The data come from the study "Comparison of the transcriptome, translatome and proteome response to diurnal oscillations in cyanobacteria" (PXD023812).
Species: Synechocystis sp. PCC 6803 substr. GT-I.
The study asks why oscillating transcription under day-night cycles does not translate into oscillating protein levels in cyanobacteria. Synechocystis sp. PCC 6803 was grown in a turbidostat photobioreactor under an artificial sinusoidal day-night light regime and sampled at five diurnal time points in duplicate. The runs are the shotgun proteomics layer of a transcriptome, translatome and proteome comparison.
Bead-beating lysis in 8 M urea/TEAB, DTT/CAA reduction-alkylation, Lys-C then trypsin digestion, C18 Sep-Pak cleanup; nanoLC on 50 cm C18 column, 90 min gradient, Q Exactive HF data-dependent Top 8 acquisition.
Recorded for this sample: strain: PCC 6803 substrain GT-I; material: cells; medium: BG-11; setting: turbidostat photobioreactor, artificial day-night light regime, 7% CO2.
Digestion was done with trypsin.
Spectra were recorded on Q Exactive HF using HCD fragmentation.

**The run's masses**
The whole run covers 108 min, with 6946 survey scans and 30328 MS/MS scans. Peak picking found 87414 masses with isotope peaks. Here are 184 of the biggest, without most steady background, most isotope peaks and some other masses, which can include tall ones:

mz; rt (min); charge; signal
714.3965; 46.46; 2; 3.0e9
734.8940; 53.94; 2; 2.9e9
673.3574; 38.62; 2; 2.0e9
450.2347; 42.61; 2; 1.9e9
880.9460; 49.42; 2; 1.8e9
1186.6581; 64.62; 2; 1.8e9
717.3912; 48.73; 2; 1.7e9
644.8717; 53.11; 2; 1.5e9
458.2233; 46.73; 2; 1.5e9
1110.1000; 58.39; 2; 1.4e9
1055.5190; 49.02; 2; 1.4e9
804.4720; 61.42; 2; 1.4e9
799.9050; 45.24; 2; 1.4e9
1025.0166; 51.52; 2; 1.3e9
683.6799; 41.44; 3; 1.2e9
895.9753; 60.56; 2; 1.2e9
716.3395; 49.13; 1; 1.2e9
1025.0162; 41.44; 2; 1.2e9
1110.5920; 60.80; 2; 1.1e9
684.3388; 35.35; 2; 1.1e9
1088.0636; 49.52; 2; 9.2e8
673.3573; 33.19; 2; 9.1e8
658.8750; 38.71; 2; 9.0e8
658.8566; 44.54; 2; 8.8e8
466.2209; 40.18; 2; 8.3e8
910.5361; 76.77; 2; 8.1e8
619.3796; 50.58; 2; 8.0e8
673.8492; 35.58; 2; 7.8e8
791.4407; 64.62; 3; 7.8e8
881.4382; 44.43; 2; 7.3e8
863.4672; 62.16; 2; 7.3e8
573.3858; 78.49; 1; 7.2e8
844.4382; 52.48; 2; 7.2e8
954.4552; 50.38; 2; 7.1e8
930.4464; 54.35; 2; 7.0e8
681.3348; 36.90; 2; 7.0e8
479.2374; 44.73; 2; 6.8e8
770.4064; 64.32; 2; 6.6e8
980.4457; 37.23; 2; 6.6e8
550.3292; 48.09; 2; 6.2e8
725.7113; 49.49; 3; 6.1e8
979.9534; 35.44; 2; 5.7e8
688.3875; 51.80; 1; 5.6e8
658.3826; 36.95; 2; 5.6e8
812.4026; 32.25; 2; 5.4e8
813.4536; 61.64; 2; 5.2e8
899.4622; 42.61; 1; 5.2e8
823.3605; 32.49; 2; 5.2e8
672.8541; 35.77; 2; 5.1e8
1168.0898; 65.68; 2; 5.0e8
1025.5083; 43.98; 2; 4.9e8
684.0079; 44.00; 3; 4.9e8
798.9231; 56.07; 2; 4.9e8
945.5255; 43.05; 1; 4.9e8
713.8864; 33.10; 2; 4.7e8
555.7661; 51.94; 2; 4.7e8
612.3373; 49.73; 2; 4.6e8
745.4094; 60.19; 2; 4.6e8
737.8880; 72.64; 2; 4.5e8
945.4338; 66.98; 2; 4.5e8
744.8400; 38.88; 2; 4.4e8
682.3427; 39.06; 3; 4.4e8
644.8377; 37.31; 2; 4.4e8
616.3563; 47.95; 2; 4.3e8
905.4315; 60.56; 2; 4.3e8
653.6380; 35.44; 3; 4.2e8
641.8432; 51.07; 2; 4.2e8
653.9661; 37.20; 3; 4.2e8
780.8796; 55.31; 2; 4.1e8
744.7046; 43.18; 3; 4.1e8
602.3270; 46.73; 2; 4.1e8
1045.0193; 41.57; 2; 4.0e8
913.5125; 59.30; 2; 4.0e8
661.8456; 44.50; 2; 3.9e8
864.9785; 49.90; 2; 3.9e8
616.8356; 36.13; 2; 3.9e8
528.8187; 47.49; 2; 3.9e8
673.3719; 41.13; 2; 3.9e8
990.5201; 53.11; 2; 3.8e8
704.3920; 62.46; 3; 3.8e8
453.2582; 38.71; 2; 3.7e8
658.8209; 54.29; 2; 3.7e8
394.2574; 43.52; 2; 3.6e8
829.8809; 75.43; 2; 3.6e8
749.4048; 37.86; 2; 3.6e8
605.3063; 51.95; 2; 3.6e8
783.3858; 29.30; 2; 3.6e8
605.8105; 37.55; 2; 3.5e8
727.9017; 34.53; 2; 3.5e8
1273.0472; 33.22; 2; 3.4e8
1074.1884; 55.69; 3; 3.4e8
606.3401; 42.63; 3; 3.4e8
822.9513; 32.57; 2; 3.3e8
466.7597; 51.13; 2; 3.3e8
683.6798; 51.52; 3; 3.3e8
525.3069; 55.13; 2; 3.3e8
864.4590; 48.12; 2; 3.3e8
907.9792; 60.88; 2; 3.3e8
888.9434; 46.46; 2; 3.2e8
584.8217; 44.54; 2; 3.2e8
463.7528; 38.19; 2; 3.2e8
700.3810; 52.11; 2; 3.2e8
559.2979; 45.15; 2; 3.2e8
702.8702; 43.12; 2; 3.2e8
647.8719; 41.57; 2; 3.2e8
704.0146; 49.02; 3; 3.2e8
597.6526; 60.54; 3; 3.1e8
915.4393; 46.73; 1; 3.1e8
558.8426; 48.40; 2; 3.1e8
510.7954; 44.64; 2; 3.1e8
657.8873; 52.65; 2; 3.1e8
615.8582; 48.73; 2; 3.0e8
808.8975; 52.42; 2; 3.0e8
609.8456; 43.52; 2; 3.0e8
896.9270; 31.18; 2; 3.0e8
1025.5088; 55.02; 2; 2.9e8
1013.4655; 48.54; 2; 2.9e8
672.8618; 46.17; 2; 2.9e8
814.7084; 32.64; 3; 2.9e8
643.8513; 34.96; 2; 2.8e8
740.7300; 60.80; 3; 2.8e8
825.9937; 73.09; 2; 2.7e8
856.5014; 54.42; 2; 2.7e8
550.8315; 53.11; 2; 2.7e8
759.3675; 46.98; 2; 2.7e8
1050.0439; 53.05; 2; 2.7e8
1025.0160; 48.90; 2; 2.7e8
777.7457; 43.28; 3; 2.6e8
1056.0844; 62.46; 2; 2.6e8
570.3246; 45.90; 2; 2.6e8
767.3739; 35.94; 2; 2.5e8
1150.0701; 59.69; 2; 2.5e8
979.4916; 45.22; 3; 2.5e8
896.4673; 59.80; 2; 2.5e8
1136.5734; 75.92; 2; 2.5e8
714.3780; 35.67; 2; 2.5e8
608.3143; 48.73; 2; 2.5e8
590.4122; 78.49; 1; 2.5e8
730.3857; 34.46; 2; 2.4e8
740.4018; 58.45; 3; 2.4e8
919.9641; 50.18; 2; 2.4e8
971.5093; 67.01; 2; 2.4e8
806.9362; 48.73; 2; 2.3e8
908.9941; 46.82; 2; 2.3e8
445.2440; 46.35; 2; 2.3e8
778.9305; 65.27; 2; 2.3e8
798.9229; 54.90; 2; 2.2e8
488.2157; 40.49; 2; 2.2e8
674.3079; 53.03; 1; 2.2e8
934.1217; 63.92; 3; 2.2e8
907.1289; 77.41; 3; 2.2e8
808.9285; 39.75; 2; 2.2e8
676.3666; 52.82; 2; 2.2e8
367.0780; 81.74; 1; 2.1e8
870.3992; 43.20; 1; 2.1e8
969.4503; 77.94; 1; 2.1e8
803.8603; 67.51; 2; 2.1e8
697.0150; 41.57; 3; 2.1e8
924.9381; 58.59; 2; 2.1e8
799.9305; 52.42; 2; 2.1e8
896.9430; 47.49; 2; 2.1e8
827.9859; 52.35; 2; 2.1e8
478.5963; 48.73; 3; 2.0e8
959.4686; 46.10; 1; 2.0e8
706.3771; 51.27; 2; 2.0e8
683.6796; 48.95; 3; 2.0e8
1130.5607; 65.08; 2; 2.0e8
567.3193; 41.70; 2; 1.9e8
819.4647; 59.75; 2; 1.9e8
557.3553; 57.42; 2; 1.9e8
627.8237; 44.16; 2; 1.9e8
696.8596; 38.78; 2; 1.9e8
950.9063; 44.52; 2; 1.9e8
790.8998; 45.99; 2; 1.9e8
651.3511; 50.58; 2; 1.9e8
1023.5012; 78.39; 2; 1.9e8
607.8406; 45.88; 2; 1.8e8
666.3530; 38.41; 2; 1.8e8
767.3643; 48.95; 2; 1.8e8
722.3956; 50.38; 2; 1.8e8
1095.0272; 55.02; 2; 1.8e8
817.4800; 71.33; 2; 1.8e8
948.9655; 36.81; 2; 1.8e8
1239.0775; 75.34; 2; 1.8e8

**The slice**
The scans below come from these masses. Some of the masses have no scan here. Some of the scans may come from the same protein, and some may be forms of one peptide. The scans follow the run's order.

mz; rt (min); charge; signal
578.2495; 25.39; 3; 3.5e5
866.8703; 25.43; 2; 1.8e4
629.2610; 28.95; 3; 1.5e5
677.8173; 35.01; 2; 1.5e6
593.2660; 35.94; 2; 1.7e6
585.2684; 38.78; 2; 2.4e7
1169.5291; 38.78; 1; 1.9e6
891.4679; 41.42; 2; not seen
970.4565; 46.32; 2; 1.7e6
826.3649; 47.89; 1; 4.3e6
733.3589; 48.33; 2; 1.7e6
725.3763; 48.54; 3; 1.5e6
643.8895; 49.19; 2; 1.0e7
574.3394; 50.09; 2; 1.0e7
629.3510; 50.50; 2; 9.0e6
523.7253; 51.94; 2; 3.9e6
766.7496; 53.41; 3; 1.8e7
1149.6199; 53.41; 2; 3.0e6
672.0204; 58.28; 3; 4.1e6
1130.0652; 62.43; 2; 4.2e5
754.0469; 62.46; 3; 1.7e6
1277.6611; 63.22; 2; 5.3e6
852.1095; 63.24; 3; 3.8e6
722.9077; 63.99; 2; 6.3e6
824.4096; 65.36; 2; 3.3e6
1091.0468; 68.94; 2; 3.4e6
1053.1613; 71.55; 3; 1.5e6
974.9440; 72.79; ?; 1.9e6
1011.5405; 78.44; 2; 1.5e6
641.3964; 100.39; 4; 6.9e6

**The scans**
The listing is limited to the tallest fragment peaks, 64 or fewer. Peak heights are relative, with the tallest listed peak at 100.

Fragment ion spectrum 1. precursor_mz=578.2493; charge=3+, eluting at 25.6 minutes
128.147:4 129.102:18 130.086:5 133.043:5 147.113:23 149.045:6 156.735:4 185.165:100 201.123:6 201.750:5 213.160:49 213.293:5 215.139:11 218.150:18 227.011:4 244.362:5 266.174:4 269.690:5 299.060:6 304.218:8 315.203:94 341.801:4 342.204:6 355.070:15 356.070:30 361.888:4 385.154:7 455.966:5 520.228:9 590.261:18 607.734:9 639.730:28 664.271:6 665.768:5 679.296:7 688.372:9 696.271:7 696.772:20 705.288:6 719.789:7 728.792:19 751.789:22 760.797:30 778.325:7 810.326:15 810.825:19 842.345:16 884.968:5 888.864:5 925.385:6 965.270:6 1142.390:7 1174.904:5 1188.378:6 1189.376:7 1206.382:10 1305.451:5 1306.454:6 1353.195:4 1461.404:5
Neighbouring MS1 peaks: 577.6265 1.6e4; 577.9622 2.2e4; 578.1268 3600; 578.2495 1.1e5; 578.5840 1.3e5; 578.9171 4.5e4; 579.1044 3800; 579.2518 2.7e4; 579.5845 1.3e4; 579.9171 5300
Best match: IVEIC[Carbamidomethyl]EM[Oxidation]HDC[Carbamidomethyl]DPAK
Confidence: firm
Matched peaks: {"185.165": "a2", "315.203": "y3", "213.160": "b2", "760.797": "y12++", "639.730": "y10++", "147.113": "y1", "751.789": "y12-H2O++", "728.792": "y12-CH4SO++", "810.825": "y13++ iso1", "129.102": "y1-H2O", "218.150": "y2", "590.261": "y5", "842.345": "y7", "810.326": "y13++", "607.734": "y10-CH4SO++", "778.325": "y13-CH4SO++", "696.271": "y11++", "664.271": "y11-CH4SO++", "705.288": "y6", "925.385": "y8-CH4SO", "342.204": "b3", "201.123": "y2-NH3", "130.086": "y1-NH3", "133.043": "Imm-C(cam)"}

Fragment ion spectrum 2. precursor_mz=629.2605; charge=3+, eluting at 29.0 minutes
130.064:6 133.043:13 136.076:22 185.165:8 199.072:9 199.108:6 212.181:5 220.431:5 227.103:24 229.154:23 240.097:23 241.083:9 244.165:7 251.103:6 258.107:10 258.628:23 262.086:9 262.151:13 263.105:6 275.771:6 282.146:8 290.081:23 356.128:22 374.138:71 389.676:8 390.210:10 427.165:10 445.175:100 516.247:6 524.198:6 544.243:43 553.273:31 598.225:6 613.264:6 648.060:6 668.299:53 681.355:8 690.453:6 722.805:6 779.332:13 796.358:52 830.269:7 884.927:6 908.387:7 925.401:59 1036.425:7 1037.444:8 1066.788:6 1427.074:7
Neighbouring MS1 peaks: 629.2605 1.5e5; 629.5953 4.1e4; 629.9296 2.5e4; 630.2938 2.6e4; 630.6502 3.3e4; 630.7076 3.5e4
Best match: [Delta:H(2)C(2)]-EAM[Oxidation]AVC[Carbamidomethyl]EQEQDYQSR
Confidence: good
Matched peaks: {"445.175": "b4", "374.138": "b3", "925.401": "y7", "668.299": "y5", "796.358": "y6", "544.243": "b5", "553.273": "y4", "227.103": "b2", "240.097": "int. EQ-H2O", "290.081": "int. C[Carbamidomethyl]E", "356.128": "b3-H2O", "136.076": "Imm-Y", "779.332": "y6-NH3", "133.043": "Imm-C(cam)", "262.151": "y2", "427.165": "b4-H2O", "390.210": "y3", "258.107": "int. EQ", "262.086": "int. C[Carbamidomethyl]E-CO", "389.676": "y6-H2O++", "1036.425": "y8-NH3", "516.247": "a5", "199.108": "a2"}

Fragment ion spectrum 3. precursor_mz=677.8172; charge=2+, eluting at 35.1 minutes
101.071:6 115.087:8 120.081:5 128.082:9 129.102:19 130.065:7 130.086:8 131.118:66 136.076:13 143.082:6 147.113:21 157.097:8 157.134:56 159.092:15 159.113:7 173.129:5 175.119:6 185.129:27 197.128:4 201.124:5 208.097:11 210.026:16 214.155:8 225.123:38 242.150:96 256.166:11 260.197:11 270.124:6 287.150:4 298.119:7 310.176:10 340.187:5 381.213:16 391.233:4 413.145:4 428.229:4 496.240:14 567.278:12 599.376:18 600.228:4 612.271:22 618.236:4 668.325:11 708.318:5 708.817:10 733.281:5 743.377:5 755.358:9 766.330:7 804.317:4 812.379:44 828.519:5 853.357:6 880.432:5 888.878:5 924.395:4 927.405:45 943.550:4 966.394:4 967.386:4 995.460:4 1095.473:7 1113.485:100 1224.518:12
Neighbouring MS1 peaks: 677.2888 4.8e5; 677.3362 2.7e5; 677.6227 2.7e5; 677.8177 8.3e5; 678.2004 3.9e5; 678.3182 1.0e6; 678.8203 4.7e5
Best match: IQWDGSTADAYK
Confidence: firm
Matched peaks: {"1113.485": "y10", "242.150": "b2", "927.405": "y9", "812.379": "y8", "225.123": "b2-NH3", "612.271": "y11-H2O++", "147.113": "y1", "129.102": "y1-H2O", "381.213": "y3", "159.092": "Imm-W", "496.240": "y4", "136.076": "Imm-Y", "567.278": "y5", "1224.518": "y11-NH3", "668.325": "y6", "310.176": "y2", "755.358": "y7", "214.155": "a2", "130.086": "y1-NH3", "1095.473": "y10-H2O", "101.071": "Imm-Q", "428.229": "b3"}

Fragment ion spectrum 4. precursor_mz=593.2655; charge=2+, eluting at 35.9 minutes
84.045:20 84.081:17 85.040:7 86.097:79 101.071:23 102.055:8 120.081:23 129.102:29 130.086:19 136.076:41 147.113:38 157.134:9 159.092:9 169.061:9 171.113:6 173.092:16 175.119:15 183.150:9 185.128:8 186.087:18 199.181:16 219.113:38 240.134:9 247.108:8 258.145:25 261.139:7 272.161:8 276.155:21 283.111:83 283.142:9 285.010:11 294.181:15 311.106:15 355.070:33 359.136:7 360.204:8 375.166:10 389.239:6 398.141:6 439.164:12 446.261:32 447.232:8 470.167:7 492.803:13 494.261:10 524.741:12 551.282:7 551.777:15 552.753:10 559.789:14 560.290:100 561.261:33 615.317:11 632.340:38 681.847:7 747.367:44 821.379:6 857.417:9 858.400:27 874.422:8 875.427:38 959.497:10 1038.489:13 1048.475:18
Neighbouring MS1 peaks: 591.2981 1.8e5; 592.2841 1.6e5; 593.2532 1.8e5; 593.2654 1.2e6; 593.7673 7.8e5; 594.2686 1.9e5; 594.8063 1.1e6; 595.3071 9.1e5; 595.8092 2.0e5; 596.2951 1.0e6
Best match: M[Oxidation]YQDWGLEK
Confidence: firm
Matched peaks: {"283.111": "a2", "86.097": "Imm-L/I", "747.367": "y6", "136.076": "Imm-Y", "632.340": "y5", "875.427": "y7", "147.113": "y1", "446.261": "y4", "129.102": "y1-H2O", "858.400": "y7-NH3", "258.145": "y2-H2O", "101.071": "Imm-Q", "276.155": "y2", "84.045": "Imm-E-H2O", "130.086": "y1-NH3", "84.081": "Imm-K-NH3", "311.106": "b2", "1038.489": "y8", "439.164": "b3", "615.317": "y5-NH3", "375.166": "b3-CH4SO", "159.092": "Imm-W", "857.417": "y7-H2O", "247.108": "b2-CH4SO", "102.055": "Imm-E", "359.136": "int. DWG", "171.113": "int. GL", "389.239": "y3"}

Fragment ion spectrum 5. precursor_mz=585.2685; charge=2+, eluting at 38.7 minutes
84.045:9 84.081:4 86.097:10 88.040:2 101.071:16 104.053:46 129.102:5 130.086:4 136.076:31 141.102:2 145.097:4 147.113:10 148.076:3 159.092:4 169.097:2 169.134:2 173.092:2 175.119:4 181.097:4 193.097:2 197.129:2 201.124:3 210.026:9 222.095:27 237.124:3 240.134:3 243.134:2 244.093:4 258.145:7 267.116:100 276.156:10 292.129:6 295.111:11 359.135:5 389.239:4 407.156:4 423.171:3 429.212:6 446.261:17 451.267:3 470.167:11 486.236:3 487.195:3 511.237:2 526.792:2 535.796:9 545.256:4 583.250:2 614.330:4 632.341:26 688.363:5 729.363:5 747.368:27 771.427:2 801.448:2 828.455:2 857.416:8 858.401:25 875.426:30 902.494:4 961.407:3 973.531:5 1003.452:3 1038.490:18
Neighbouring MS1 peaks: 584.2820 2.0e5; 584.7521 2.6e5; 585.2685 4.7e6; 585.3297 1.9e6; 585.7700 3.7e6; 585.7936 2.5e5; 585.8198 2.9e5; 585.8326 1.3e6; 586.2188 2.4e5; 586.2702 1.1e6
Compared with scan 4, this peptide measures about 15.99 Da lighter. The peaks in common include that scan's y1, y2, y3, y4, y5, y6, y7 and y8. Shifted by that mass: that scan's b2 to 295.111, b3 to 423.171.
Best match: MYQDWGLEK
Confidence: firm
Matched peaks: {"267.116": "a2", "104.053": "Imm-M", "136.076": "Imm-Y", "875.426": "y7", "747.368": "y6", "632.341": "y5", "858.401": "y7-NH3", "1038.490": "y8", "446.261": "y4", "101.071": "Imm-Q", "295.111": "b2", "276.156": "y2", "86.097": "Imm-L/I", "147.113": "y1", "84.045": "Imm-E-H2O", "857.416": "y7-H2O", "258.145": "y2-H2O", "429.212": "y7-H2O++", "292.129": "int. YQ", "129.102": "y1-H2O", "359.135": "int. DWG", "729.363": "y6-H2O", "389.239": "y3", "244.093": "int. QD", "614.330": "y5-H2O", "130.086": "y1-NH3", "159.092": "Imm-W", "84.081": "Imm-K-NH3", "407.156": "int. YQD", "487.195": "int. QDWG", "423.171": "b3", "486.236": "int. WGLE", "511.237": "y8-NH3++", "243.134": "int. LE", "88.040": "Imm-D"}
Probably co-isolated: VPATIEEIAAR [z=2] - y1 175.119, b2 197.129, y6 688.363, y7 801.448, y8 902.494, y9 973.531

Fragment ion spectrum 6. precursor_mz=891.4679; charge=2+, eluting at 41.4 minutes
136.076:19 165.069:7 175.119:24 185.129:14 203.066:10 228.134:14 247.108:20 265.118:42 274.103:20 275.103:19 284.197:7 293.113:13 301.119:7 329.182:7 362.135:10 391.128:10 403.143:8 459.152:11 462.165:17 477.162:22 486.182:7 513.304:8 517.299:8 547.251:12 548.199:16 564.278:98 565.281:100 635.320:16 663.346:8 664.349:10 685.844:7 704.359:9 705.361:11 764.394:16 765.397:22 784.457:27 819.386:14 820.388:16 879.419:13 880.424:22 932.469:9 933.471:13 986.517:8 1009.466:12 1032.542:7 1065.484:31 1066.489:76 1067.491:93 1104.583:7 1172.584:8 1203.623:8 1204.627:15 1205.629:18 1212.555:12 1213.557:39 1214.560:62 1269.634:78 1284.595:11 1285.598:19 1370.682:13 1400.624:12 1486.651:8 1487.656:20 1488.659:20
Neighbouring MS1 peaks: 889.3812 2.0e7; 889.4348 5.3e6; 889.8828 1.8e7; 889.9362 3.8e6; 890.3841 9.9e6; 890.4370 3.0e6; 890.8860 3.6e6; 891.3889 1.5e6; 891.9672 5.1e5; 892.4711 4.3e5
Best match: LAVQTPGESDPAVALADK
Confidence: good
Matched peaks: {"1269.634": "y13", "784.457": "y8", "635.320": "y13++", "185.129": "b2", "1370.682": "y14", "517.299": "y5", "986.517": "y10", "513.304": "b5", "1172.584": "y12", "685.844": "y14++", "284.197": "b3"}

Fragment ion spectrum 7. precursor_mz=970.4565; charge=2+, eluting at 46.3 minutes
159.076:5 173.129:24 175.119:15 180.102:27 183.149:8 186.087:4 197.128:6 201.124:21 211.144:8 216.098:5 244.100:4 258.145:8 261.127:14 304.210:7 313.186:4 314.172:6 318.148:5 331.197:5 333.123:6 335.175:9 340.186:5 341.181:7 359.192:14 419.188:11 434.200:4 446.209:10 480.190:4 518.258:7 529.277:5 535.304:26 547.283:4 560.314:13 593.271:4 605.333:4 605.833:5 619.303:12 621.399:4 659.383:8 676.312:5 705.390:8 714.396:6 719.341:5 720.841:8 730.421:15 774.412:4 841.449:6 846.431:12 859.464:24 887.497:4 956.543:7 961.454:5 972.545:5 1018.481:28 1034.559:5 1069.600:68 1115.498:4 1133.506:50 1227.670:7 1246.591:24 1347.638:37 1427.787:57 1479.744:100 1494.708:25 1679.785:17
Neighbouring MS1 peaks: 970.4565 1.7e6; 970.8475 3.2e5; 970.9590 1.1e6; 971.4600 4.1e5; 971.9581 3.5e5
Best match: LM[Oxidation]GQFTIDGDNLTVDER
Confidence: firm
Matched peaks: {"1133.506": "y10", "1347.638": "y12", "1018.481": "y9", "1494.708": "y13", "1246.591": "y11", "1679.785": "y15", "175.119": "y1", "261.127": "b2", "619.303": "y5", "846.431": "y7", "419.188": "y3", "446.209": "b4", "518.258": "y4", "333.123": "int. M[Oxidation]GQ", "197.128": "b2-CH4SO", "318.148": "b3", "961.454": "y8", "676.312": "b6-H2O", "529.277": "b5-CH4SO", "593.271": "b5", "434.200": "int. GQFT", "1115.498": "y10-H2O", "480.190": "int. M[Oxidation]GQF"}

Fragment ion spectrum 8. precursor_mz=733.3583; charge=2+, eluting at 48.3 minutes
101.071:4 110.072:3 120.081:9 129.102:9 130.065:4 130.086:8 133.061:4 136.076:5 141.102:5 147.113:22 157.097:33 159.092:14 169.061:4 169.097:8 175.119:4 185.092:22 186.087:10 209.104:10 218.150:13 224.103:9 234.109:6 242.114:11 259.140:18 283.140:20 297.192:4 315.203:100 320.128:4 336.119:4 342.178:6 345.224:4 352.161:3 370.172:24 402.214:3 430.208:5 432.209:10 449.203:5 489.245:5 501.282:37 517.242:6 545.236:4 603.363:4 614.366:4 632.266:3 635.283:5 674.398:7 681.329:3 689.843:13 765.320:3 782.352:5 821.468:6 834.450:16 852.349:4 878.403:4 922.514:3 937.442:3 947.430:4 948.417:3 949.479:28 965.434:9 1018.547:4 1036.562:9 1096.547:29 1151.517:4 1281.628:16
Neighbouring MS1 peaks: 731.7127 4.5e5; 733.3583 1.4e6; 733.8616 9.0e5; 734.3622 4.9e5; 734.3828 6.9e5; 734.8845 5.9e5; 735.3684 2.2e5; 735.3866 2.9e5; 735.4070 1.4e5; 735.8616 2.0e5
Best match: SPGQFN[Deamidated]GYIWPAK
Confidence: firm
Matched peaks: {"315.203": "y3", "501.282": "y4", "157.097": "a2", "1096.547": "y9", "949.479": "y8", "370.172": "b4", "185.092": "b2", "147.113": "y1", "283.140": "int. PGQ", "1281.628": "y11", "834.450": "y7", "159.092": "Imm-W", "218.150": "y2", "689.843": "y12++", "242.114": "b3", "186.087": "int. GQ", "224.103": "b3-H2O", "129.102": "y1-H2O", "120.081": "Imm-F", "965.434": "b9", "169.097": "int. PA", "130.086": "y1-NH3", "342.178": "a4", "517.242": "b5", "136.076": "Imm-Y", "430.208": "int. PGQF", "449.203": "int. N[Deamidated]GYI", "141.102": "int. PA-CO", "489.245": "a5", "1151.517": "b10", "545.236": "int. PGQFN[Deamidated]", "947.430": "b9-H2O", "101.071": "Imm-Q", "614.366": "y5", "297.192": "y3-H2O", "852.349": "b8", "336.119": "int. N[Deamidated]GY", "352.161": "b4-H2O", "681.329": "y12-NH3++", "948.417": "b9-NH3", "937.442": "a9", "632.266": "b6"}

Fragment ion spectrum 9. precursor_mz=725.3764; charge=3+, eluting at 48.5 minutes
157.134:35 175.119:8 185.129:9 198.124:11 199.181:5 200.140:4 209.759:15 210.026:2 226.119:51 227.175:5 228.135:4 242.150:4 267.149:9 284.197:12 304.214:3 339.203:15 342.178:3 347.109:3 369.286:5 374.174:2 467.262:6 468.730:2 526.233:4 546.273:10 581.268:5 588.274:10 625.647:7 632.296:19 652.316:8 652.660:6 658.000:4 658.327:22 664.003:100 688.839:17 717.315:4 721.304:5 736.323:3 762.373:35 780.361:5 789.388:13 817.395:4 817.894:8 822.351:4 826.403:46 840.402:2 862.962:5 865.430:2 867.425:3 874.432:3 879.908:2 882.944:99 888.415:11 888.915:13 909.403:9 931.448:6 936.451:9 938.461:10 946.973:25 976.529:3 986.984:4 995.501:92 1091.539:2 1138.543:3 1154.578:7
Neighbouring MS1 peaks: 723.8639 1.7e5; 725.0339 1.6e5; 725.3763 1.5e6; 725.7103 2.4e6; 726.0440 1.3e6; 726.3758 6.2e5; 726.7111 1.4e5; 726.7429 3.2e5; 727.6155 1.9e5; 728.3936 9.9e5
Best match: AIPQLQFLGDRLTGTGGC[Carbamidomethyl]NR
Confidence: firm
Matched peaks: {"664.003": "y18+++", "882.944": "y16++", "995.501": "y18++", "226.119": "int. PQ", "826.403": "y15++", "157.134": "a2", "762.373": "y14++", "946.973": "y17++", "632.296": "y12++", "688.839": "y13++", "339.203": "int. IPQ", "198.124": "int. PQ-CO", "546.273": "y10++", "938.461": "y17-NH3++", "185.129": "b2", "175.119": "y1", "817.894": "y15-NH3++", "467.262": "int. PQLQ", "721.304": "y7", "242.150": "int. QL", "817.395": "y15-H2O++", "986.984": "y18-NH3++", "822.351": "y8", "874.432": "y16-NH3++", "1091.539": "y10"}

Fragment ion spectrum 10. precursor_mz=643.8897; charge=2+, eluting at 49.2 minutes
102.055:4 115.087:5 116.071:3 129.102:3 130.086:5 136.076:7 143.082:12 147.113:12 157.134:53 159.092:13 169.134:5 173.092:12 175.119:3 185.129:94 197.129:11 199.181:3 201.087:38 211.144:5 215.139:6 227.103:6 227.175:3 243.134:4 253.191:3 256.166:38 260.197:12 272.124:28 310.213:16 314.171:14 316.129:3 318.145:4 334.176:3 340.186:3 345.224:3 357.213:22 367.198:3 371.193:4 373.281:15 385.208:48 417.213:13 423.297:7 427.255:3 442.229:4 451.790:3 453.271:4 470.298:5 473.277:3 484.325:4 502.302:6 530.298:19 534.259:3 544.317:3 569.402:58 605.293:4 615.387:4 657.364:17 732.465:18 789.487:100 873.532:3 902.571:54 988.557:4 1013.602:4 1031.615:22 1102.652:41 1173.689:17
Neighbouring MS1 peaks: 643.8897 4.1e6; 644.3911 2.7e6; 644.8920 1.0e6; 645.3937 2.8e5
Best match: IAAEIGYPVIIK
Confidence: firm
Matched peaks: {"789.487": "y7", "185.129": "b2", "569.402": "y5", "902.571": "y8", "157.134": "a2", "385.208": "b4", "1102.652": "y10", "256.166": "b3", "201.087": "int. AE", "272.124": "int. AAE", "1031.615": "y9", "357.213": "a4", "732.465": "y6", "1173.689": "y11", "310.213": "int. PVI", "373.281": "y3", "314.171": "int. AEI", "417.213": "int. GYPV", "143.082": "int. AA", "260.197": "y2", "147.113": "y1", "173.092": "int. AE-CO", "197.129": "int. PV", "423.297": "int. PVII", "136.076": "Imm-Y", "215.139": "int. EI-CO", "169.134": "int. PV-CO", "115.087": "int. AA-CO", "130.086": "y1-NH3", "102.055": "Imm-E", "318.145": "int. GYP", "243.134": "int. EI", "1013.602": "y9-H2O", "371.193": "int. AEIG", "129.102": "y1-H2O", "451.790": "y8++", "367.198": "b4-H2O", "199.181": "int. II-CO", "334.176": "int. IGY", "227.175": "int. II", "473.277": "int. YPVI"}

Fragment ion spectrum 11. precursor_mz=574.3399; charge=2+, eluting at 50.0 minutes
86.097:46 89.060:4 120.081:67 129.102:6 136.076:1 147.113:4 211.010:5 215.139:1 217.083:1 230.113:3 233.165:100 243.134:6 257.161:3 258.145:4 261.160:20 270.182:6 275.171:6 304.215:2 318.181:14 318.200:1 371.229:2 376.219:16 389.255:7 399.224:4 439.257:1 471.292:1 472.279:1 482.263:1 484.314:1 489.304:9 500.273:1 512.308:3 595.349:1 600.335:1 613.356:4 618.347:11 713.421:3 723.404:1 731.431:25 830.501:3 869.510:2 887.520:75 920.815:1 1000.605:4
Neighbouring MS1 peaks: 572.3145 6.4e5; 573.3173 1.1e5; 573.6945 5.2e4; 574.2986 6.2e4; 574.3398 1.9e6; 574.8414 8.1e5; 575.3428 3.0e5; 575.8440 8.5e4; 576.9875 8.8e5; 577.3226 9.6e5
Best match: FIGVLELTQK
Confidence: firm
Matched peaks: {"233.165": "a2", "887.520": "y8", "120.081": "Imm-F", "86.097": "Imm-L/I", "731.431": "y6", "261.160": "b2", "376.219": "y3", "318.181": "b3", "618.347": "y5", "489.304": "y4", "243.134": "int. LE", "275.171": "y2", "129.102": "y1-H2O", "270.182": "int. IGV", "258.145": "y2-NH3", "399.224": "int. GVLE", "147.113": "y1", "1000.605": "y9", "830.501": "y7", "257.161": "y2-H2O", "230.113": "int. TQ", "713.421": "y6-H2O", "869.510": "y8-H2O", "600.335": "y5-H2O", "215.139": "int. LT", "472.279": "y4-NH3", "471.292": "y4-H2O"}

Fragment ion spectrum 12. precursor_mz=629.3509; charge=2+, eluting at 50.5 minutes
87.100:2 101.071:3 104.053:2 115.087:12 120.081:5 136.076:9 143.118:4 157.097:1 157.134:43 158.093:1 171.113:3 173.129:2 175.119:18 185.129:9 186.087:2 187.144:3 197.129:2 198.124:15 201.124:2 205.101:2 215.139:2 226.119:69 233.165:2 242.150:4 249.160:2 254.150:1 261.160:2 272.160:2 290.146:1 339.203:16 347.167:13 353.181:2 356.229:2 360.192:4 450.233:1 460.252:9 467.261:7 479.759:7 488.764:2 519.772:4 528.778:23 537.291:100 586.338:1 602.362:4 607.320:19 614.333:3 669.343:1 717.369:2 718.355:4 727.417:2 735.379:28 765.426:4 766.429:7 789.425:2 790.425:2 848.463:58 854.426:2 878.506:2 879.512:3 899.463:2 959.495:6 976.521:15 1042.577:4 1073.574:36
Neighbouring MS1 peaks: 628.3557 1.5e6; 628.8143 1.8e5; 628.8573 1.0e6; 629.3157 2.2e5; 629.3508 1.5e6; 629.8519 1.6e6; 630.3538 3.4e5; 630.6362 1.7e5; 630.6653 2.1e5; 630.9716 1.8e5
Relative to scan 9, this peptide measures about 916.42 Da lighter. Recurring here: scan 9's b2 and y1. Moved by the same mass, divided by the ion's charge: that scan's y17++ to 488.764 (y8++ here), y18++ to 537.291 (y9++ here).
Best match: AIPQLQFLGDR
Confidence: firm
Matched peaks: {"537.291": "y9++", "226.119": "int. PQ", "848.463": "y7", "157.134": "a2", "1073.574": "y9", "735.379": "y6", "528.778": "y9-NH3++", "607.320": "y5", "175.119": "y1", "339.203": "int. IPQ", "198.124": "int. PQ-CO", "976.521": "y8", "347.167": "y3", "185.129": "b2", "460.252": "y4", "467.261": "int. PQLQ", "479.759": "y8-H2O++", "959.495": "y8-NH3", "120.081": "Imm-F", "242.150": "int. QL", "143.118": "int. LG-CO", "718.355": "y6-NH3", "171.113": "int. LG", "101.071": "Imm-Q", "614.333": "int. PQLQF", "717.369": "y6-H2O", "233.165": "int. FL-CO", "488.764": "y8++", "727.417": "int. PQLQFL", "261.160": "int. FL", "290.146": "y2", "158.093": "y1-NH3"}

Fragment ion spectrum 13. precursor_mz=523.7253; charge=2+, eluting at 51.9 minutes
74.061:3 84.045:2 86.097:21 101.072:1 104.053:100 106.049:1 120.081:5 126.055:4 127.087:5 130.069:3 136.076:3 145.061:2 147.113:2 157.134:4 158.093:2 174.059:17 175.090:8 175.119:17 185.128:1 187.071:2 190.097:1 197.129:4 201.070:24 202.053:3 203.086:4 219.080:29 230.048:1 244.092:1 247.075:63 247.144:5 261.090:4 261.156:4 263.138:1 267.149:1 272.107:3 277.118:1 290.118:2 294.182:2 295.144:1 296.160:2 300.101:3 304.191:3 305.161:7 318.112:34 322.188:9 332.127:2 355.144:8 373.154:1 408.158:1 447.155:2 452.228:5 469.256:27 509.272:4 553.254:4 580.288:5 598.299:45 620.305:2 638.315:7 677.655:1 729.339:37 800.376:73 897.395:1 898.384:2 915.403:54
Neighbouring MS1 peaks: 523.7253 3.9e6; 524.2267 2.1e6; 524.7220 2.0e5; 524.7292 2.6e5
Best match: MDAMEFFR
Confidence: firm
Matched peaks: {"104.053": "Imm-M", "800.376": "y6", "247.075": "b2", "915.403": "y7", "598.299": "y4", "729.339": "y5", "318.112": "b3", "219.080": "a2", "469.256": "y3", "175.119": "y1", "322.188": "y2", "175.090": "int. AM-CO", "305.161": "y2-NH3", "452.228": "y3-NH3", "120.081": "Imm-F", "580.288": "y4-H2O", "203.086": "int. AM", "261.090": "int. ME", "300.101": "b3-H2O", "158.093": "y1-NH3", "187.071": "int. DA", "332.127": "int. AME", "898.384": "y7-NH3", "84.045": "Imm-E-H2O", "290.118": "a3", "447.155": "int. DAME", "897.395": "y7-H2O", "277.118": "int. EF", "408.158": "int. MEF", "267.149": "int. FF-CO", "295.144": "int. FF"}

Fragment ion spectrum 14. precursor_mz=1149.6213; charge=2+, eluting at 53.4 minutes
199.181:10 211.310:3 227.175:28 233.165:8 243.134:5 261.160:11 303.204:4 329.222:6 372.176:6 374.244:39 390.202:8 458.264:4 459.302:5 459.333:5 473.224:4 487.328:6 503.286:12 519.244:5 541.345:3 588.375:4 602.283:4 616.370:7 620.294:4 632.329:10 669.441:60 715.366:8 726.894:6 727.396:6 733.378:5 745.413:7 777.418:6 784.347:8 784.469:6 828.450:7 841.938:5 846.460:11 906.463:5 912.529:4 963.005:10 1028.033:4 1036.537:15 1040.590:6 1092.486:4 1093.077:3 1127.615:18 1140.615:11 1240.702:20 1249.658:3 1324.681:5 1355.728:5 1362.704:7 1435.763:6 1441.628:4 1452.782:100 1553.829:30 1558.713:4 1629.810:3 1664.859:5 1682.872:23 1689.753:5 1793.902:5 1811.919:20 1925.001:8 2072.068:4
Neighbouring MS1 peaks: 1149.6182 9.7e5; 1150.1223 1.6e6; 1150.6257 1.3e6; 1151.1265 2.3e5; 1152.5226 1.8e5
Best match: ILFLEETPDLSQQDPIRVGK
Confidence: firm
Matched peaks: {"1452.782": "y13", "669.441": "y6", "374.244": "b3", "1553.829": "y14", "227.175": "b2", "1682.872": "y15", "1240.702": "y11", "1811.919": "y16", "1127.615": "y10", "1036.537": "y18++", "503.286": "int. LFLE", "261.160": "int. LF", "846.460": "b7", "1140.615": "parent-H2O++", "199.181": "a2", "963.005": "y17++", "1925.001": "y17", "390.202": "int. FLE", "233.165": "int. LF-CO", "745.413": "b6", "616.370": "b5", "828.450": "b7-H2O", "487.328": "b4", "727.396": "b6-H2O", "784.469": "y7", "1040.590": "y9", "726.894": "y13++", "777.418": "y14++", "372.176": "int. LEE", "1435.763": "y13-NH3", "459.302": "y4", "1664.859": "y15-H2O", "519.244": "int. FLEE", "906.463": "y16++", "841.938": "y15++", "459.333": "a4", "243.134": "int. LE", "1355.728": "y12", "1793.902": "y16-H2O", "912.529": "y8", "588.375": "a5", "303.204": "y3", "2072.068": "y18", "1028.033": "y18-NH3++", "473.224": "int. LEET", "1629.810": "b14", "1093.077": "y19++"}

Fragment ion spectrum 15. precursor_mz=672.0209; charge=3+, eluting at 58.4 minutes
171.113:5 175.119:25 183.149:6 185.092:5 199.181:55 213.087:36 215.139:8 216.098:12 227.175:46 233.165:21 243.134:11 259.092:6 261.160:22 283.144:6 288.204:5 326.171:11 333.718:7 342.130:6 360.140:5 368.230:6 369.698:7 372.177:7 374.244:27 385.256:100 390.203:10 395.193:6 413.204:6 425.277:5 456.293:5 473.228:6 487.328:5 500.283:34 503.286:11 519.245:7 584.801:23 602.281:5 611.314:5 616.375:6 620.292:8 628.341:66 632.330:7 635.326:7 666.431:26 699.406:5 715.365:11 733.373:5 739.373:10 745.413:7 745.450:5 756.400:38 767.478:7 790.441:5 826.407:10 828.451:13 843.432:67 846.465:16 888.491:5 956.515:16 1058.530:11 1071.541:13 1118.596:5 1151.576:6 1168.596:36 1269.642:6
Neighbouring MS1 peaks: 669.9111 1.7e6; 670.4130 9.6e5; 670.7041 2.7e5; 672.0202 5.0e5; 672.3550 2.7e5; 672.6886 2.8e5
Relative to scan 14, the neutral mass is about 284.19 Da lighter. Recurring here: that scan's b2, b3, b4, b5, b6 and b7. Moved by the same mass: scan 14's y4 to 175.119 (y1 here), y6 to 385.256 (y3 here), y7 to 500.283 (y4 here), y8 to 628.341 (y5 here), y9 to 756.400 (y6 here).
Best match: ILFLEETPDLSQQDPIR
Confidence: firm
Matched peaks: {"385.256": "y3", "843.432": "y7", "628.341": "y5", "199.181": "a2", "227.175": "b2", "756.400": "y6", "213.087": "int. PD", "1168.596": "y10", "500.283": "y4", "374.244": "b3", "175.119": "y1", "584.801": "y10++", "261.160": "int. LF", "233.165": "int. LF-CO", "956.515": "y8", "846.465": "b7", "828.451": "b7-H2O", "1071.541": "y9", "216.098": "int. SQ", "243.134": "int. LE", "503.286": "int. LFLE", "326.171": "int. PDL", "390.203": "int. FLE", "739.373": "y6-NH3", "826.407": "y7-NH3", "215.139": "int. LE-CO", "372.177": "int. LEE", "369.698": "y6-H2O++", "745.413": "b6", "635.326": "y11++", "519.245": "int. FLEE", "616.375": "b5", "259.092": "int. EE", "1151.576": "y10-NH3", "342.130": "int. EET-H2O", "1269.642": "y11", "473.228": "int. LEET", "413.204": "int. PDLS", "368.230": "y3-NH3", "611.314": "y5-NH3", "360.140": "int. EET", "185.092": "int. PD-CO", "487.328": "b4", "288.204": "y2"}

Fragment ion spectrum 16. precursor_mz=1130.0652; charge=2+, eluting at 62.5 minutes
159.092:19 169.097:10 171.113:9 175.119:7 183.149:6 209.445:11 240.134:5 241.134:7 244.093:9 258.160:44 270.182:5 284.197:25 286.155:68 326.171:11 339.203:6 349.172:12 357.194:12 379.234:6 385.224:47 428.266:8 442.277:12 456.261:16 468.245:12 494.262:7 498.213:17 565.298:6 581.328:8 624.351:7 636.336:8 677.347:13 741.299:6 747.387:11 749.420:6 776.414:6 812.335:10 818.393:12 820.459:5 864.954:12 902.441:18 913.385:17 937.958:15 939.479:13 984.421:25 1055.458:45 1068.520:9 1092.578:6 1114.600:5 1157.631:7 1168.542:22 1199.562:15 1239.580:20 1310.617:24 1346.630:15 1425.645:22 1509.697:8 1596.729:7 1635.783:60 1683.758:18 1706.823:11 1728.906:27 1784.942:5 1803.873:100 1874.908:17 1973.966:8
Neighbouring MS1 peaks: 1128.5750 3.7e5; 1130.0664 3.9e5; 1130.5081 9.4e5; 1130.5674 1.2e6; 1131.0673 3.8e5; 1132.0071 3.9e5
Best match: WVVAPAPIDAAIAATAQDYC[Carbamidomethyl]R
Confidence: firm
Matched peaks: {"1803.873": "y17", "286.155": "b2", "1635.783": "y15", "385.224": "b3", "1055.458": "y9", "258.160": "a2", "984.421": "y8", "1310.617": "y12", "1168.542": "y10", "1425.645": "y13", "1239.580": "y11", "159.092": "Imm-W", "902.441": "y17++", "1874.908": "y18", "913.385": "y7", "498.213": "y3", "456.261": "b4", "937.958": "y18++", "818.393": "y15++", "468.245": "int. PIDAA", "1706.823": "y16", "326.171": "int. PID", "812.335": "y6", "169.097": "int. AP", "244.093": "int. QD", "171.113": "int. VA", "1973.966": "y19", "428.266": "a4", "581.328": "int. PIDAAI", "175.119": "y1", "624.351": "b6", "494.262": "int. PAPID", "741.299": "y5", "339.203": "int. VAPA", "379.234": "int. PAPI", "565.298": "int. PAPIDA", "270.182": "int. VVA", "240.134": "int. APA"}

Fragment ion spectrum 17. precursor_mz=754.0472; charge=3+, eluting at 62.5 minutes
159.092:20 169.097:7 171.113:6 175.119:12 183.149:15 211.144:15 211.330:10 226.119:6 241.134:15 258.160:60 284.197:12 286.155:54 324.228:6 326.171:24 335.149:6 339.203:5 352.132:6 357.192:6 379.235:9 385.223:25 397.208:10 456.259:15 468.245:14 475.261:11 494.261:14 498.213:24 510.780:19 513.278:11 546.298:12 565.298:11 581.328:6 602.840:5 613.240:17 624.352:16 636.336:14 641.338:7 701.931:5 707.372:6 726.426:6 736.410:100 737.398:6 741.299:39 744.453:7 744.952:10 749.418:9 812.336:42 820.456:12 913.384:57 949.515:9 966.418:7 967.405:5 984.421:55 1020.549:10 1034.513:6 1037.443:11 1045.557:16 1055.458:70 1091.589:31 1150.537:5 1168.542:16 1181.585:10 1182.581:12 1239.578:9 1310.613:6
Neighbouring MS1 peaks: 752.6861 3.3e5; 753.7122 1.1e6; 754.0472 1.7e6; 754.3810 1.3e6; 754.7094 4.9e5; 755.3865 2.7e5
Best match: WVVAPAPIDAAIAATAQDYC[Carbamidomethyl]R with an M+1 precursor
Confidence: firm
Matched peaks: {"1055.458": "y9", "258.160": "a2", "913.384": "y7", "984.421": "y8", "286.155": "b2", "812.336": "y6", "741.299": "y5", "1091.589": "b11", "385.223": "b3", "326.171": "int. PID", "498.213": "y3", "159.092": "Imm-W", "613.240": "y4", "1168.542": "y10", "624.352": "b6", "211.144": "int. PI", "456.259": "b4", "183.149": "int. PI-CO", "468.245": "int. PIDAA", "494.261": "int. PAPID", "175.119": "y1", "1037.443": "y9-H2O", "565.298": "int. PAPIDA", "1020.549": "b10", "397.208": "int. APID", "379.235": "int. PAPI", "949.515": "b9", "1239.578": "y11", "966.418": "y8-H2O", "169.097": "int. AP", "581.328": "int. PIDAAI", "1310.613": "y12", "335.149": "y2", "171.113": "int. VA", "1150.537": "y10-H2O", "339.203": "int. VAPA"}

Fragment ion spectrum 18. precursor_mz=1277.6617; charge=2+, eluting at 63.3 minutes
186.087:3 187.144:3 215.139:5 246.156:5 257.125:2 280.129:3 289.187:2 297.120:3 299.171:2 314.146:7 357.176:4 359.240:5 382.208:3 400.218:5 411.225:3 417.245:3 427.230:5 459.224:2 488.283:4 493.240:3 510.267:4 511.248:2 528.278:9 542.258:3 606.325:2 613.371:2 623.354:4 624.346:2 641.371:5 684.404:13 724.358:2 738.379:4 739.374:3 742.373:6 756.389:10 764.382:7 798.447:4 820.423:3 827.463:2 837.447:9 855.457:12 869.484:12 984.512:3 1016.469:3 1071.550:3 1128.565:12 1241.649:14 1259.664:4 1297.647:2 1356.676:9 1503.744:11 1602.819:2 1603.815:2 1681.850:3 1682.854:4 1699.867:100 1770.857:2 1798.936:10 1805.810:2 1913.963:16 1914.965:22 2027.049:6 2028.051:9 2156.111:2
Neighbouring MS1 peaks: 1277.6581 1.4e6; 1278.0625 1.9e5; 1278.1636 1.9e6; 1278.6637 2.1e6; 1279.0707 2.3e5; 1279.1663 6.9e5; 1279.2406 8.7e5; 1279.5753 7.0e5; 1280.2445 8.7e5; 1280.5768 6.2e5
Best match: TLGQQIDVPVFDLGSDANPVEIAR
Confidence: firm
Matched peaks: {"1699.867": "y16", "1914.965": "y18 iso1", "1913.963": "y18", "1241.649": "y12", "684.404": "y6", "855.457": "b8", "1128.565": "y11", "869.484": "y8", "1503.744": "y14", "756.389": "b7", "1798.936": "y17", "837.447": "b8-H2O", "2028.051": "y19 iso1", "1356.676": "y13", "528.278": "b5", "314.146": "int. GQQ", "2027.049": "y19", "246.156": "y2", "400.218": "b4", "359.240": "y3", "427.230": "int. LGQQ", "215.139": "b2", "510.267": "b5-H2O", "357.176": "int. QID", "798.447": "y7", "738.379": "b7-H2O", "1682.854": "y16-NH3", "623.354": "b6-H2O", "488.283": "y4", "411.225": "int. DVPV", "187.144": "a2", "984.512": "y9", "1681.850": "y16-H2O", "186.087": "int. GQ", "1071.550": "y10", "382.208": "b4-H2O", "1603.815": "y15 iso1", "511.248": "b5-NH3", "257.125": "int. QQ", "827.463": "a8", "299.171": "int. LGQ", "1602.819": "y15", "459.224": "int. PVFD"}

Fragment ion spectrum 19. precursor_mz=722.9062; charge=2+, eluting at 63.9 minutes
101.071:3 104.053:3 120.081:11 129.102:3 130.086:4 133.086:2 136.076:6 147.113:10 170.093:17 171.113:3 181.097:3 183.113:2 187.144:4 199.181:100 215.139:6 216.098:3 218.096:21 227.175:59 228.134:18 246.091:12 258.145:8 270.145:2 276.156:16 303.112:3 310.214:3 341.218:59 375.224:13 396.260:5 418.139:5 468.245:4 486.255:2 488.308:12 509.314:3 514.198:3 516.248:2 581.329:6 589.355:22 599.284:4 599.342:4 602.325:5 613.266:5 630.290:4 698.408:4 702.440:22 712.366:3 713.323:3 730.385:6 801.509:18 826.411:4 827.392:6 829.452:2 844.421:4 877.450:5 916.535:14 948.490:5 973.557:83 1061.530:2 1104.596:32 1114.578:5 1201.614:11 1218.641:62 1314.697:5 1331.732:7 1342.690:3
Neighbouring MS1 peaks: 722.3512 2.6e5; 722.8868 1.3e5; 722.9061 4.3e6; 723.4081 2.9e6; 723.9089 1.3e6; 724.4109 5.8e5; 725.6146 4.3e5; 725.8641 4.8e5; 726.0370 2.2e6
Best match: ILNMGDVLTLVEK
Confidence: firm
Matched peaks: {"199.181": "a2", "973.557": "y9", "1218.641": "y11", "341.218": "b3", "227.175": "b2", "1104.596": "y10", "589.355": "y5", "702.440": "y6", "218.096": "int. NM-CO", "801.509": "y7", "228.134": "int. LN", "276.156": "y2", "916.535": "y8", "375.224": "y3", "246.091": "int. NM", "488.308": "y4", "1201.614": "y11-NH3", "147.113": "y1", "258.145": "y2-H2O", "1331.732": "y12", "418.139": "int. NMGD", "1314.697": "y12-NH3", "130.086": "y1-NH3", "303.112": "int. NMG", "104.053": "Imm-M", "129.102": "y1-H2O"}
Probably co-isolated: TLASINELYDVAFQANLER [z=3] - b2 215.139, y5 602.325, y6 730.385, y7 877.450, y8 948.490

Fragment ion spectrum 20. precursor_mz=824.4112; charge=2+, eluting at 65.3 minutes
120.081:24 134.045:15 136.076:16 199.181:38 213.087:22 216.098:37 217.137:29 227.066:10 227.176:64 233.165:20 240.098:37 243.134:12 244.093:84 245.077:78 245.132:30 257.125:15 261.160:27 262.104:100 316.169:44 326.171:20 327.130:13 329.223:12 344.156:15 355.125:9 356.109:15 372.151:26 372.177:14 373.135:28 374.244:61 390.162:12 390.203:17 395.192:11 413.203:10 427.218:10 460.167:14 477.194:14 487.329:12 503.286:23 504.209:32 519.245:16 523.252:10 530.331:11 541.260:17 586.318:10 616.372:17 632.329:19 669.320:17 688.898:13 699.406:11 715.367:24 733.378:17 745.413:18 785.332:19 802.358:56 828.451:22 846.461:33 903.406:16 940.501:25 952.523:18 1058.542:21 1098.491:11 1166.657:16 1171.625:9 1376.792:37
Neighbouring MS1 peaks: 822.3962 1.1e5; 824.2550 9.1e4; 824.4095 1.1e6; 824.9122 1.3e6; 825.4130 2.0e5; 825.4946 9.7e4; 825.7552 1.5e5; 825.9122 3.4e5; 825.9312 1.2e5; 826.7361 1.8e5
Relative to scan 15, this peptide measures about 366.23 Da lighter. Shared peaks include that scan's b2, b3, b4, b5, b6 and b7. Moved by the same mass: scan 15's y4 to 134.045 (y1 here), y5 to 262.104 (y2 here), y6 to 390.162 (y3 here), y7 to 477.194 (y4 here), y10 to 802.358 (y7 here).
Best match: ILFLEETPDLSQQD
Confidence: firm
Matched peaks: {"262.104": "y2", "244.093": "y2-H2O", "245.077": "y2-NH3", "227.176": "b2", "374.244": "b3", "802.358": "y7", "199.181": "a2", "216.098": "int. SQ", "846.461": "b7", "373.135": "y3-NH3", "261.160": "int. LF", "372.151": "y3-H2O", "120.081": "Imm-F", "503.286": "int. LFLE", "828.451": "b7-H2O", "213.087": "int. PD", "1058.542": "b9", "326.171": "int. PDL", "233.165": "int. LF-CO", "785.332": "y7-NH3", "745.413": "b6", "541.260": "int. PDLSQ", "390.203": "int. FLE", "669.320": "int. PDLSQQ", "616.372": "b5", "519.245": "int. FLEE", "903.406": "y8", "134.045": "y1", "257.125": "int. QQ", "344.156": "int. SQQ", "477.194": "y4", "460.167": "y4-NH3", "372.177": "int. LEE", "390.162": "y3", "487.329": "b4", "243.134": "int. LE", "413.203": "int. PDLS", "427.218": "int. TPDL", "1171.625": "b10"}

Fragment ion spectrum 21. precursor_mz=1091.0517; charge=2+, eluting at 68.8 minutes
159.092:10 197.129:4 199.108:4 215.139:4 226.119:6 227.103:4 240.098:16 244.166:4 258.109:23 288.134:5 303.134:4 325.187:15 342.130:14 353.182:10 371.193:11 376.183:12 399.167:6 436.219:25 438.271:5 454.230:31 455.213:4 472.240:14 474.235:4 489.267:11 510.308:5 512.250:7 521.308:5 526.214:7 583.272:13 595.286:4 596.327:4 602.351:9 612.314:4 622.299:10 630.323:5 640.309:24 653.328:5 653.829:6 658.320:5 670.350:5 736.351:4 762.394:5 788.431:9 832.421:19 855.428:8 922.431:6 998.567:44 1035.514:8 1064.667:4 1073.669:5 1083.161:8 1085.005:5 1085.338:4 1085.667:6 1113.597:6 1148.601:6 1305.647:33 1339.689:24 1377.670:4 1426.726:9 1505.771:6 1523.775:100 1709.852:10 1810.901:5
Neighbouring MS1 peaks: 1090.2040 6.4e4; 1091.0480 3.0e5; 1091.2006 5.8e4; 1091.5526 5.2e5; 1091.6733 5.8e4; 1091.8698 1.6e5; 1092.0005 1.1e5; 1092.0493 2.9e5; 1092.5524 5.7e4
Best match: EQLTWPSPEDPLWIIGGDK
Confidence: firm
Matched peaks: {"1523.775": "y14", "998.567": "y9", "454.230": "b4-H2O", "1339.689": "y12", "640.309": "b5-H2O", "258.109": "b2", "240.098": "b2-H2O", "342.130": "int. PED", "472.240": "b4", "376.183": "y4", "489.267": "y5", "371.193": "b3", "159.092": "Imm-W", "353.182": "b3-H2O", "1709.852": "y15", "602.351": "y6", "1426.726": "y13", "788.431": "y7", "855.428": "y15++", "512.250": "int. DPLW", "526.214": "int. PSPED", "1505.771": "y14-H2O", "1113.597": "y10", "922.431": "b8-NH3", "630.323": "a5", "762.394": "y14++", "658.320": "b5", "670.350": "y12++", "1810.901": "y16", "288.134": "int. TW", "510.308": "int. PLWI", "215.139": "int. LT", "455.213": "b4-NH3", "227.103": "int. PE", "197.129": "int. LT-H2O", "199.108": "int. PE-CO"}

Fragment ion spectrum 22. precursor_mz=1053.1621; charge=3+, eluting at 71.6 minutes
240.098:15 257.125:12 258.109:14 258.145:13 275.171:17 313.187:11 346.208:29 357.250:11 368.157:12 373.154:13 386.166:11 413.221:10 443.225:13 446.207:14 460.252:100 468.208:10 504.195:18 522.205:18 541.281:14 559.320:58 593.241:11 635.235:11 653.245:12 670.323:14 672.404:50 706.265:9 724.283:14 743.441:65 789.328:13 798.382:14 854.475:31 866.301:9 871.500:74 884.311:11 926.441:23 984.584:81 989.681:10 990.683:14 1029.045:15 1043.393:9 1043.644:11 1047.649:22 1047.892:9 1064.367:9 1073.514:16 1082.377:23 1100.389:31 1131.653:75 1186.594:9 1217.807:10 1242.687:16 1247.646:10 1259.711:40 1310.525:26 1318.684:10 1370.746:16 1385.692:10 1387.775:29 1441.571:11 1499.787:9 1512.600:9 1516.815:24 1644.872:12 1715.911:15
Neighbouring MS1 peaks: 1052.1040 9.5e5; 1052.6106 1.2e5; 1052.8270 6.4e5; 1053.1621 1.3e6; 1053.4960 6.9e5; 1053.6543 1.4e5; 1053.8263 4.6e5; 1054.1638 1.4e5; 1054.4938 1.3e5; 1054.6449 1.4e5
Best match: MASTMMAC[Carbamidomethyl]SEPLMAQEQQFIQALVNAQK with an M+1 precursor
Confidence: firm
Matched peaks: {"460.252": "y4", "984.584": "y9", "1131.653": "y10", "871.500": "y8", "743.441": "y7", "559.320": "y5", "672.404": "y6", "1259.711": "y11", "1100.389": "b10", "854.475": "y8-NH3", "346.208": "y3", "1387.775": "y12", "1310.525": "b12", "1516.815": "y13", "1082.377": "b10-H2O", "504.195": "b5-H2O", "522.205": "b5", "275.171": "y2", "1242.687": "y11-NH3", "1370.746": "y12-NH3", "240.098": "int. QE-H2O", "1029.045": "y18++", "1715.911": "y15", "724.283": "b7", "670.323": "int. PLMAQE", "258.109": "int. QE", "541.281": "int. PLMAQ", "373.154": "b4-H2O", "258.145": "y2-NH3", "443.225": "y4-NH3", "257.125": "int. QQ", "368.157": "int. QEQ-H2O", "653.245": "b6", "1644.872": "y14", "1441.571": "b13", "313.187": "int. IQA", "635.235": "b6-H2O", "386.166": "int. QEQ", "884.311": "b8", "413.221": "int. PLMA", "866.301": "b8-H2O", "1512.600": "b14", "1499.787": "y13-NH3"}

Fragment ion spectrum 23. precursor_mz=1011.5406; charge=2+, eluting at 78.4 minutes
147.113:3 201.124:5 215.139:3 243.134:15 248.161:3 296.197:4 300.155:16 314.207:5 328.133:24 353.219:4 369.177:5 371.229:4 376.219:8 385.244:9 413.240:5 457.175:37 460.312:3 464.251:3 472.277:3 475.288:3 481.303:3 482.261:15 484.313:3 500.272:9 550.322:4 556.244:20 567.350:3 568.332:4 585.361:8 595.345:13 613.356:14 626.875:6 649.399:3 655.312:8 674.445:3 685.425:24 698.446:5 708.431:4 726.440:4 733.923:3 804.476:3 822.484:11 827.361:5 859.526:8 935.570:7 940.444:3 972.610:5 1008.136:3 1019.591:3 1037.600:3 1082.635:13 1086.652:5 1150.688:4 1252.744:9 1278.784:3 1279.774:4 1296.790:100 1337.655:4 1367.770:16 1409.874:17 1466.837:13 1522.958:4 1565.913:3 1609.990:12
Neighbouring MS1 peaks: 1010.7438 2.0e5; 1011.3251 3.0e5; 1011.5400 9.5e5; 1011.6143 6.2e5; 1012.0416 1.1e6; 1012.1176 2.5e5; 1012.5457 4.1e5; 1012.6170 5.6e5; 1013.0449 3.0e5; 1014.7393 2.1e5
Best match: C[Pyro-carbamidomethyl]ALEVVDGLFLHPLVGATK
Confidence: fair
Matched peaks: {"457.175": "b4", "685.425": "y7", "328.133": "b3", "556.244": "b5", "1367.770": "y13", "1466.837": "y14", "1082.635": "y10", "822.484": "y8", "1252.744": "y12", "376.219": "y4", "655.312": "b6", "935.570": "y9", "626.875": "y12++", "827.361": "b8", "413.240": "int. ALEV", "1337.655": "b12", "940.444": "b9", "248.161": "y2", "147.113": "y1", "804.476": "y8-H2O", "475.288": "y5", "1565.913": "y15", "733.923": "y14++"}

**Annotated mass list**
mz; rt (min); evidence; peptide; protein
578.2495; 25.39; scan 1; IVEIC[Carbamidomethyl]EM[Oxidation]HDC[Carbamidomethyl]DPAK; cpcS2
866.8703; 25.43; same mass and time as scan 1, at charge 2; IVEIC[Carbamidomethyl]EM[Oxidation]HDC[Carbamidomethyl]DPAK; cpcS2
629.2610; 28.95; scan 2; [Delta:H(2)C(2)]-EAM[Oxidation]AVC[Carbamidomethyl]EQEQDYQSR; bfrA
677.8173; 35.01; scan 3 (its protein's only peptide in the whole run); IQWDGSTADAYK; ABC transporter (P72734) (rests on one peptide)
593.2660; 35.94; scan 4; M[Oxidation]YQDWGLEK; bfrA
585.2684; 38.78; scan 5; MYQDWGLEK; bfrA
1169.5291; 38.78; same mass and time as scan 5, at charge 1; MYQDWGLEK; bfrA
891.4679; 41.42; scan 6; LAVQTPGESDPAVALADK; purK
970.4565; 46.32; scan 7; LM[Oxidation]GQFTIDGDNLTVDER; Slr0841 protein (Q55426)
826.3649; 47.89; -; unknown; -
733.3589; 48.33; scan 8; SPGQFN[Deamidated]GYIWPAK; nlpD
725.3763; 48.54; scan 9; AIPQLQFLGDRLTGTGGC[Carbamidomethyl]NR; Slr0841 protein (Q55426)
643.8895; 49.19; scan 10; IAAEIGYPVIIK; accC
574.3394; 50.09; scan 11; FIGVLELTQK; sat
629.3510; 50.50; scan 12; AIPQLQFLGDR; Slr0841 protein (Q55426)
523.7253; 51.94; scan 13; MDAMEFFR; cpcS2
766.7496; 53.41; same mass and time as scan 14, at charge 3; ILFLEETPDLSQQDPIRVGK; bfrA
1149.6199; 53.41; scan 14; ILFLEETPDLSQQDPIRVGK; bfrA
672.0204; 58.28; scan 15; ILFLEETPDLSQQDPIR; bfrA
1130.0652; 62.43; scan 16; WVVAPAPIDAAIAATAQDYC[Carbamidomethyl]R; purK
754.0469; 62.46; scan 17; WVVAPAPIDAAIAATAQDYC[Carbamidomethyl]R with an M+1 precursor; purK
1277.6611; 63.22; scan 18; TLGQQIDVPVFDLGSDANPVEIAR; ffh
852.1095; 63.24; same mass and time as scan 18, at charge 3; TLGQQIDVPVFDLGSDANPVEIAR; ffh
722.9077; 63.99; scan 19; ILNMGDVLTLVEK; ffh
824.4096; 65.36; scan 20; ILFLEETPDLSQQD; bfrA
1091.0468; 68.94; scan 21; EQLTWPSPEDPLWIIGGDK; Sll0148 protein (P74453)
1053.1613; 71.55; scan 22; MASTMMAC[Carbamidomethyl]SEPLMAQEQQFIQALVNAQK with an M+1 precursor; Slr0841 protein (Q55426)
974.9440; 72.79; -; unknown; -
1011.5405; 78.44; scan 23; C[Pyro-carbamidomethyl]ALEVVDGLFLHPLVGATK (uncertain); sat, if the peptide is right
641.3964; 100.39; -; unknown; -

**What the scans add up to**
- Scans 1 and 13: 2 peptides of Chromophore lyase CpcS/CpeS 2 (cpcS2, P73092). These scans cover residues 1-8 and 47-60 of its 192 residues.
- Scans 2, 4, 5, 14, 15 and 20: 5 peptides of Bacterial ferritin (bfrA, P24602). These scans cover residues 31-39, 62-81 and 103-117 of its 156 residues.
- Scans 6, 16 and 17: 2 peptides of N5-carboxyaminoimidazole ribonucleotide synthase (purK, P74724). These scans cover residues 31-48 and 212-232 of its 388 residues.
- Scans 7, 9, 12 and 22: 4 peptides of Slr0841 protein (slr0841, Q55426). These scans cover residues 192-256 of its 291 residues.
- Scans 18 and 19: 2 peptides of Signal recognition particle protein (ffh, P74214). These scans cover residues 149-172 and 293-305 of its 482 residues.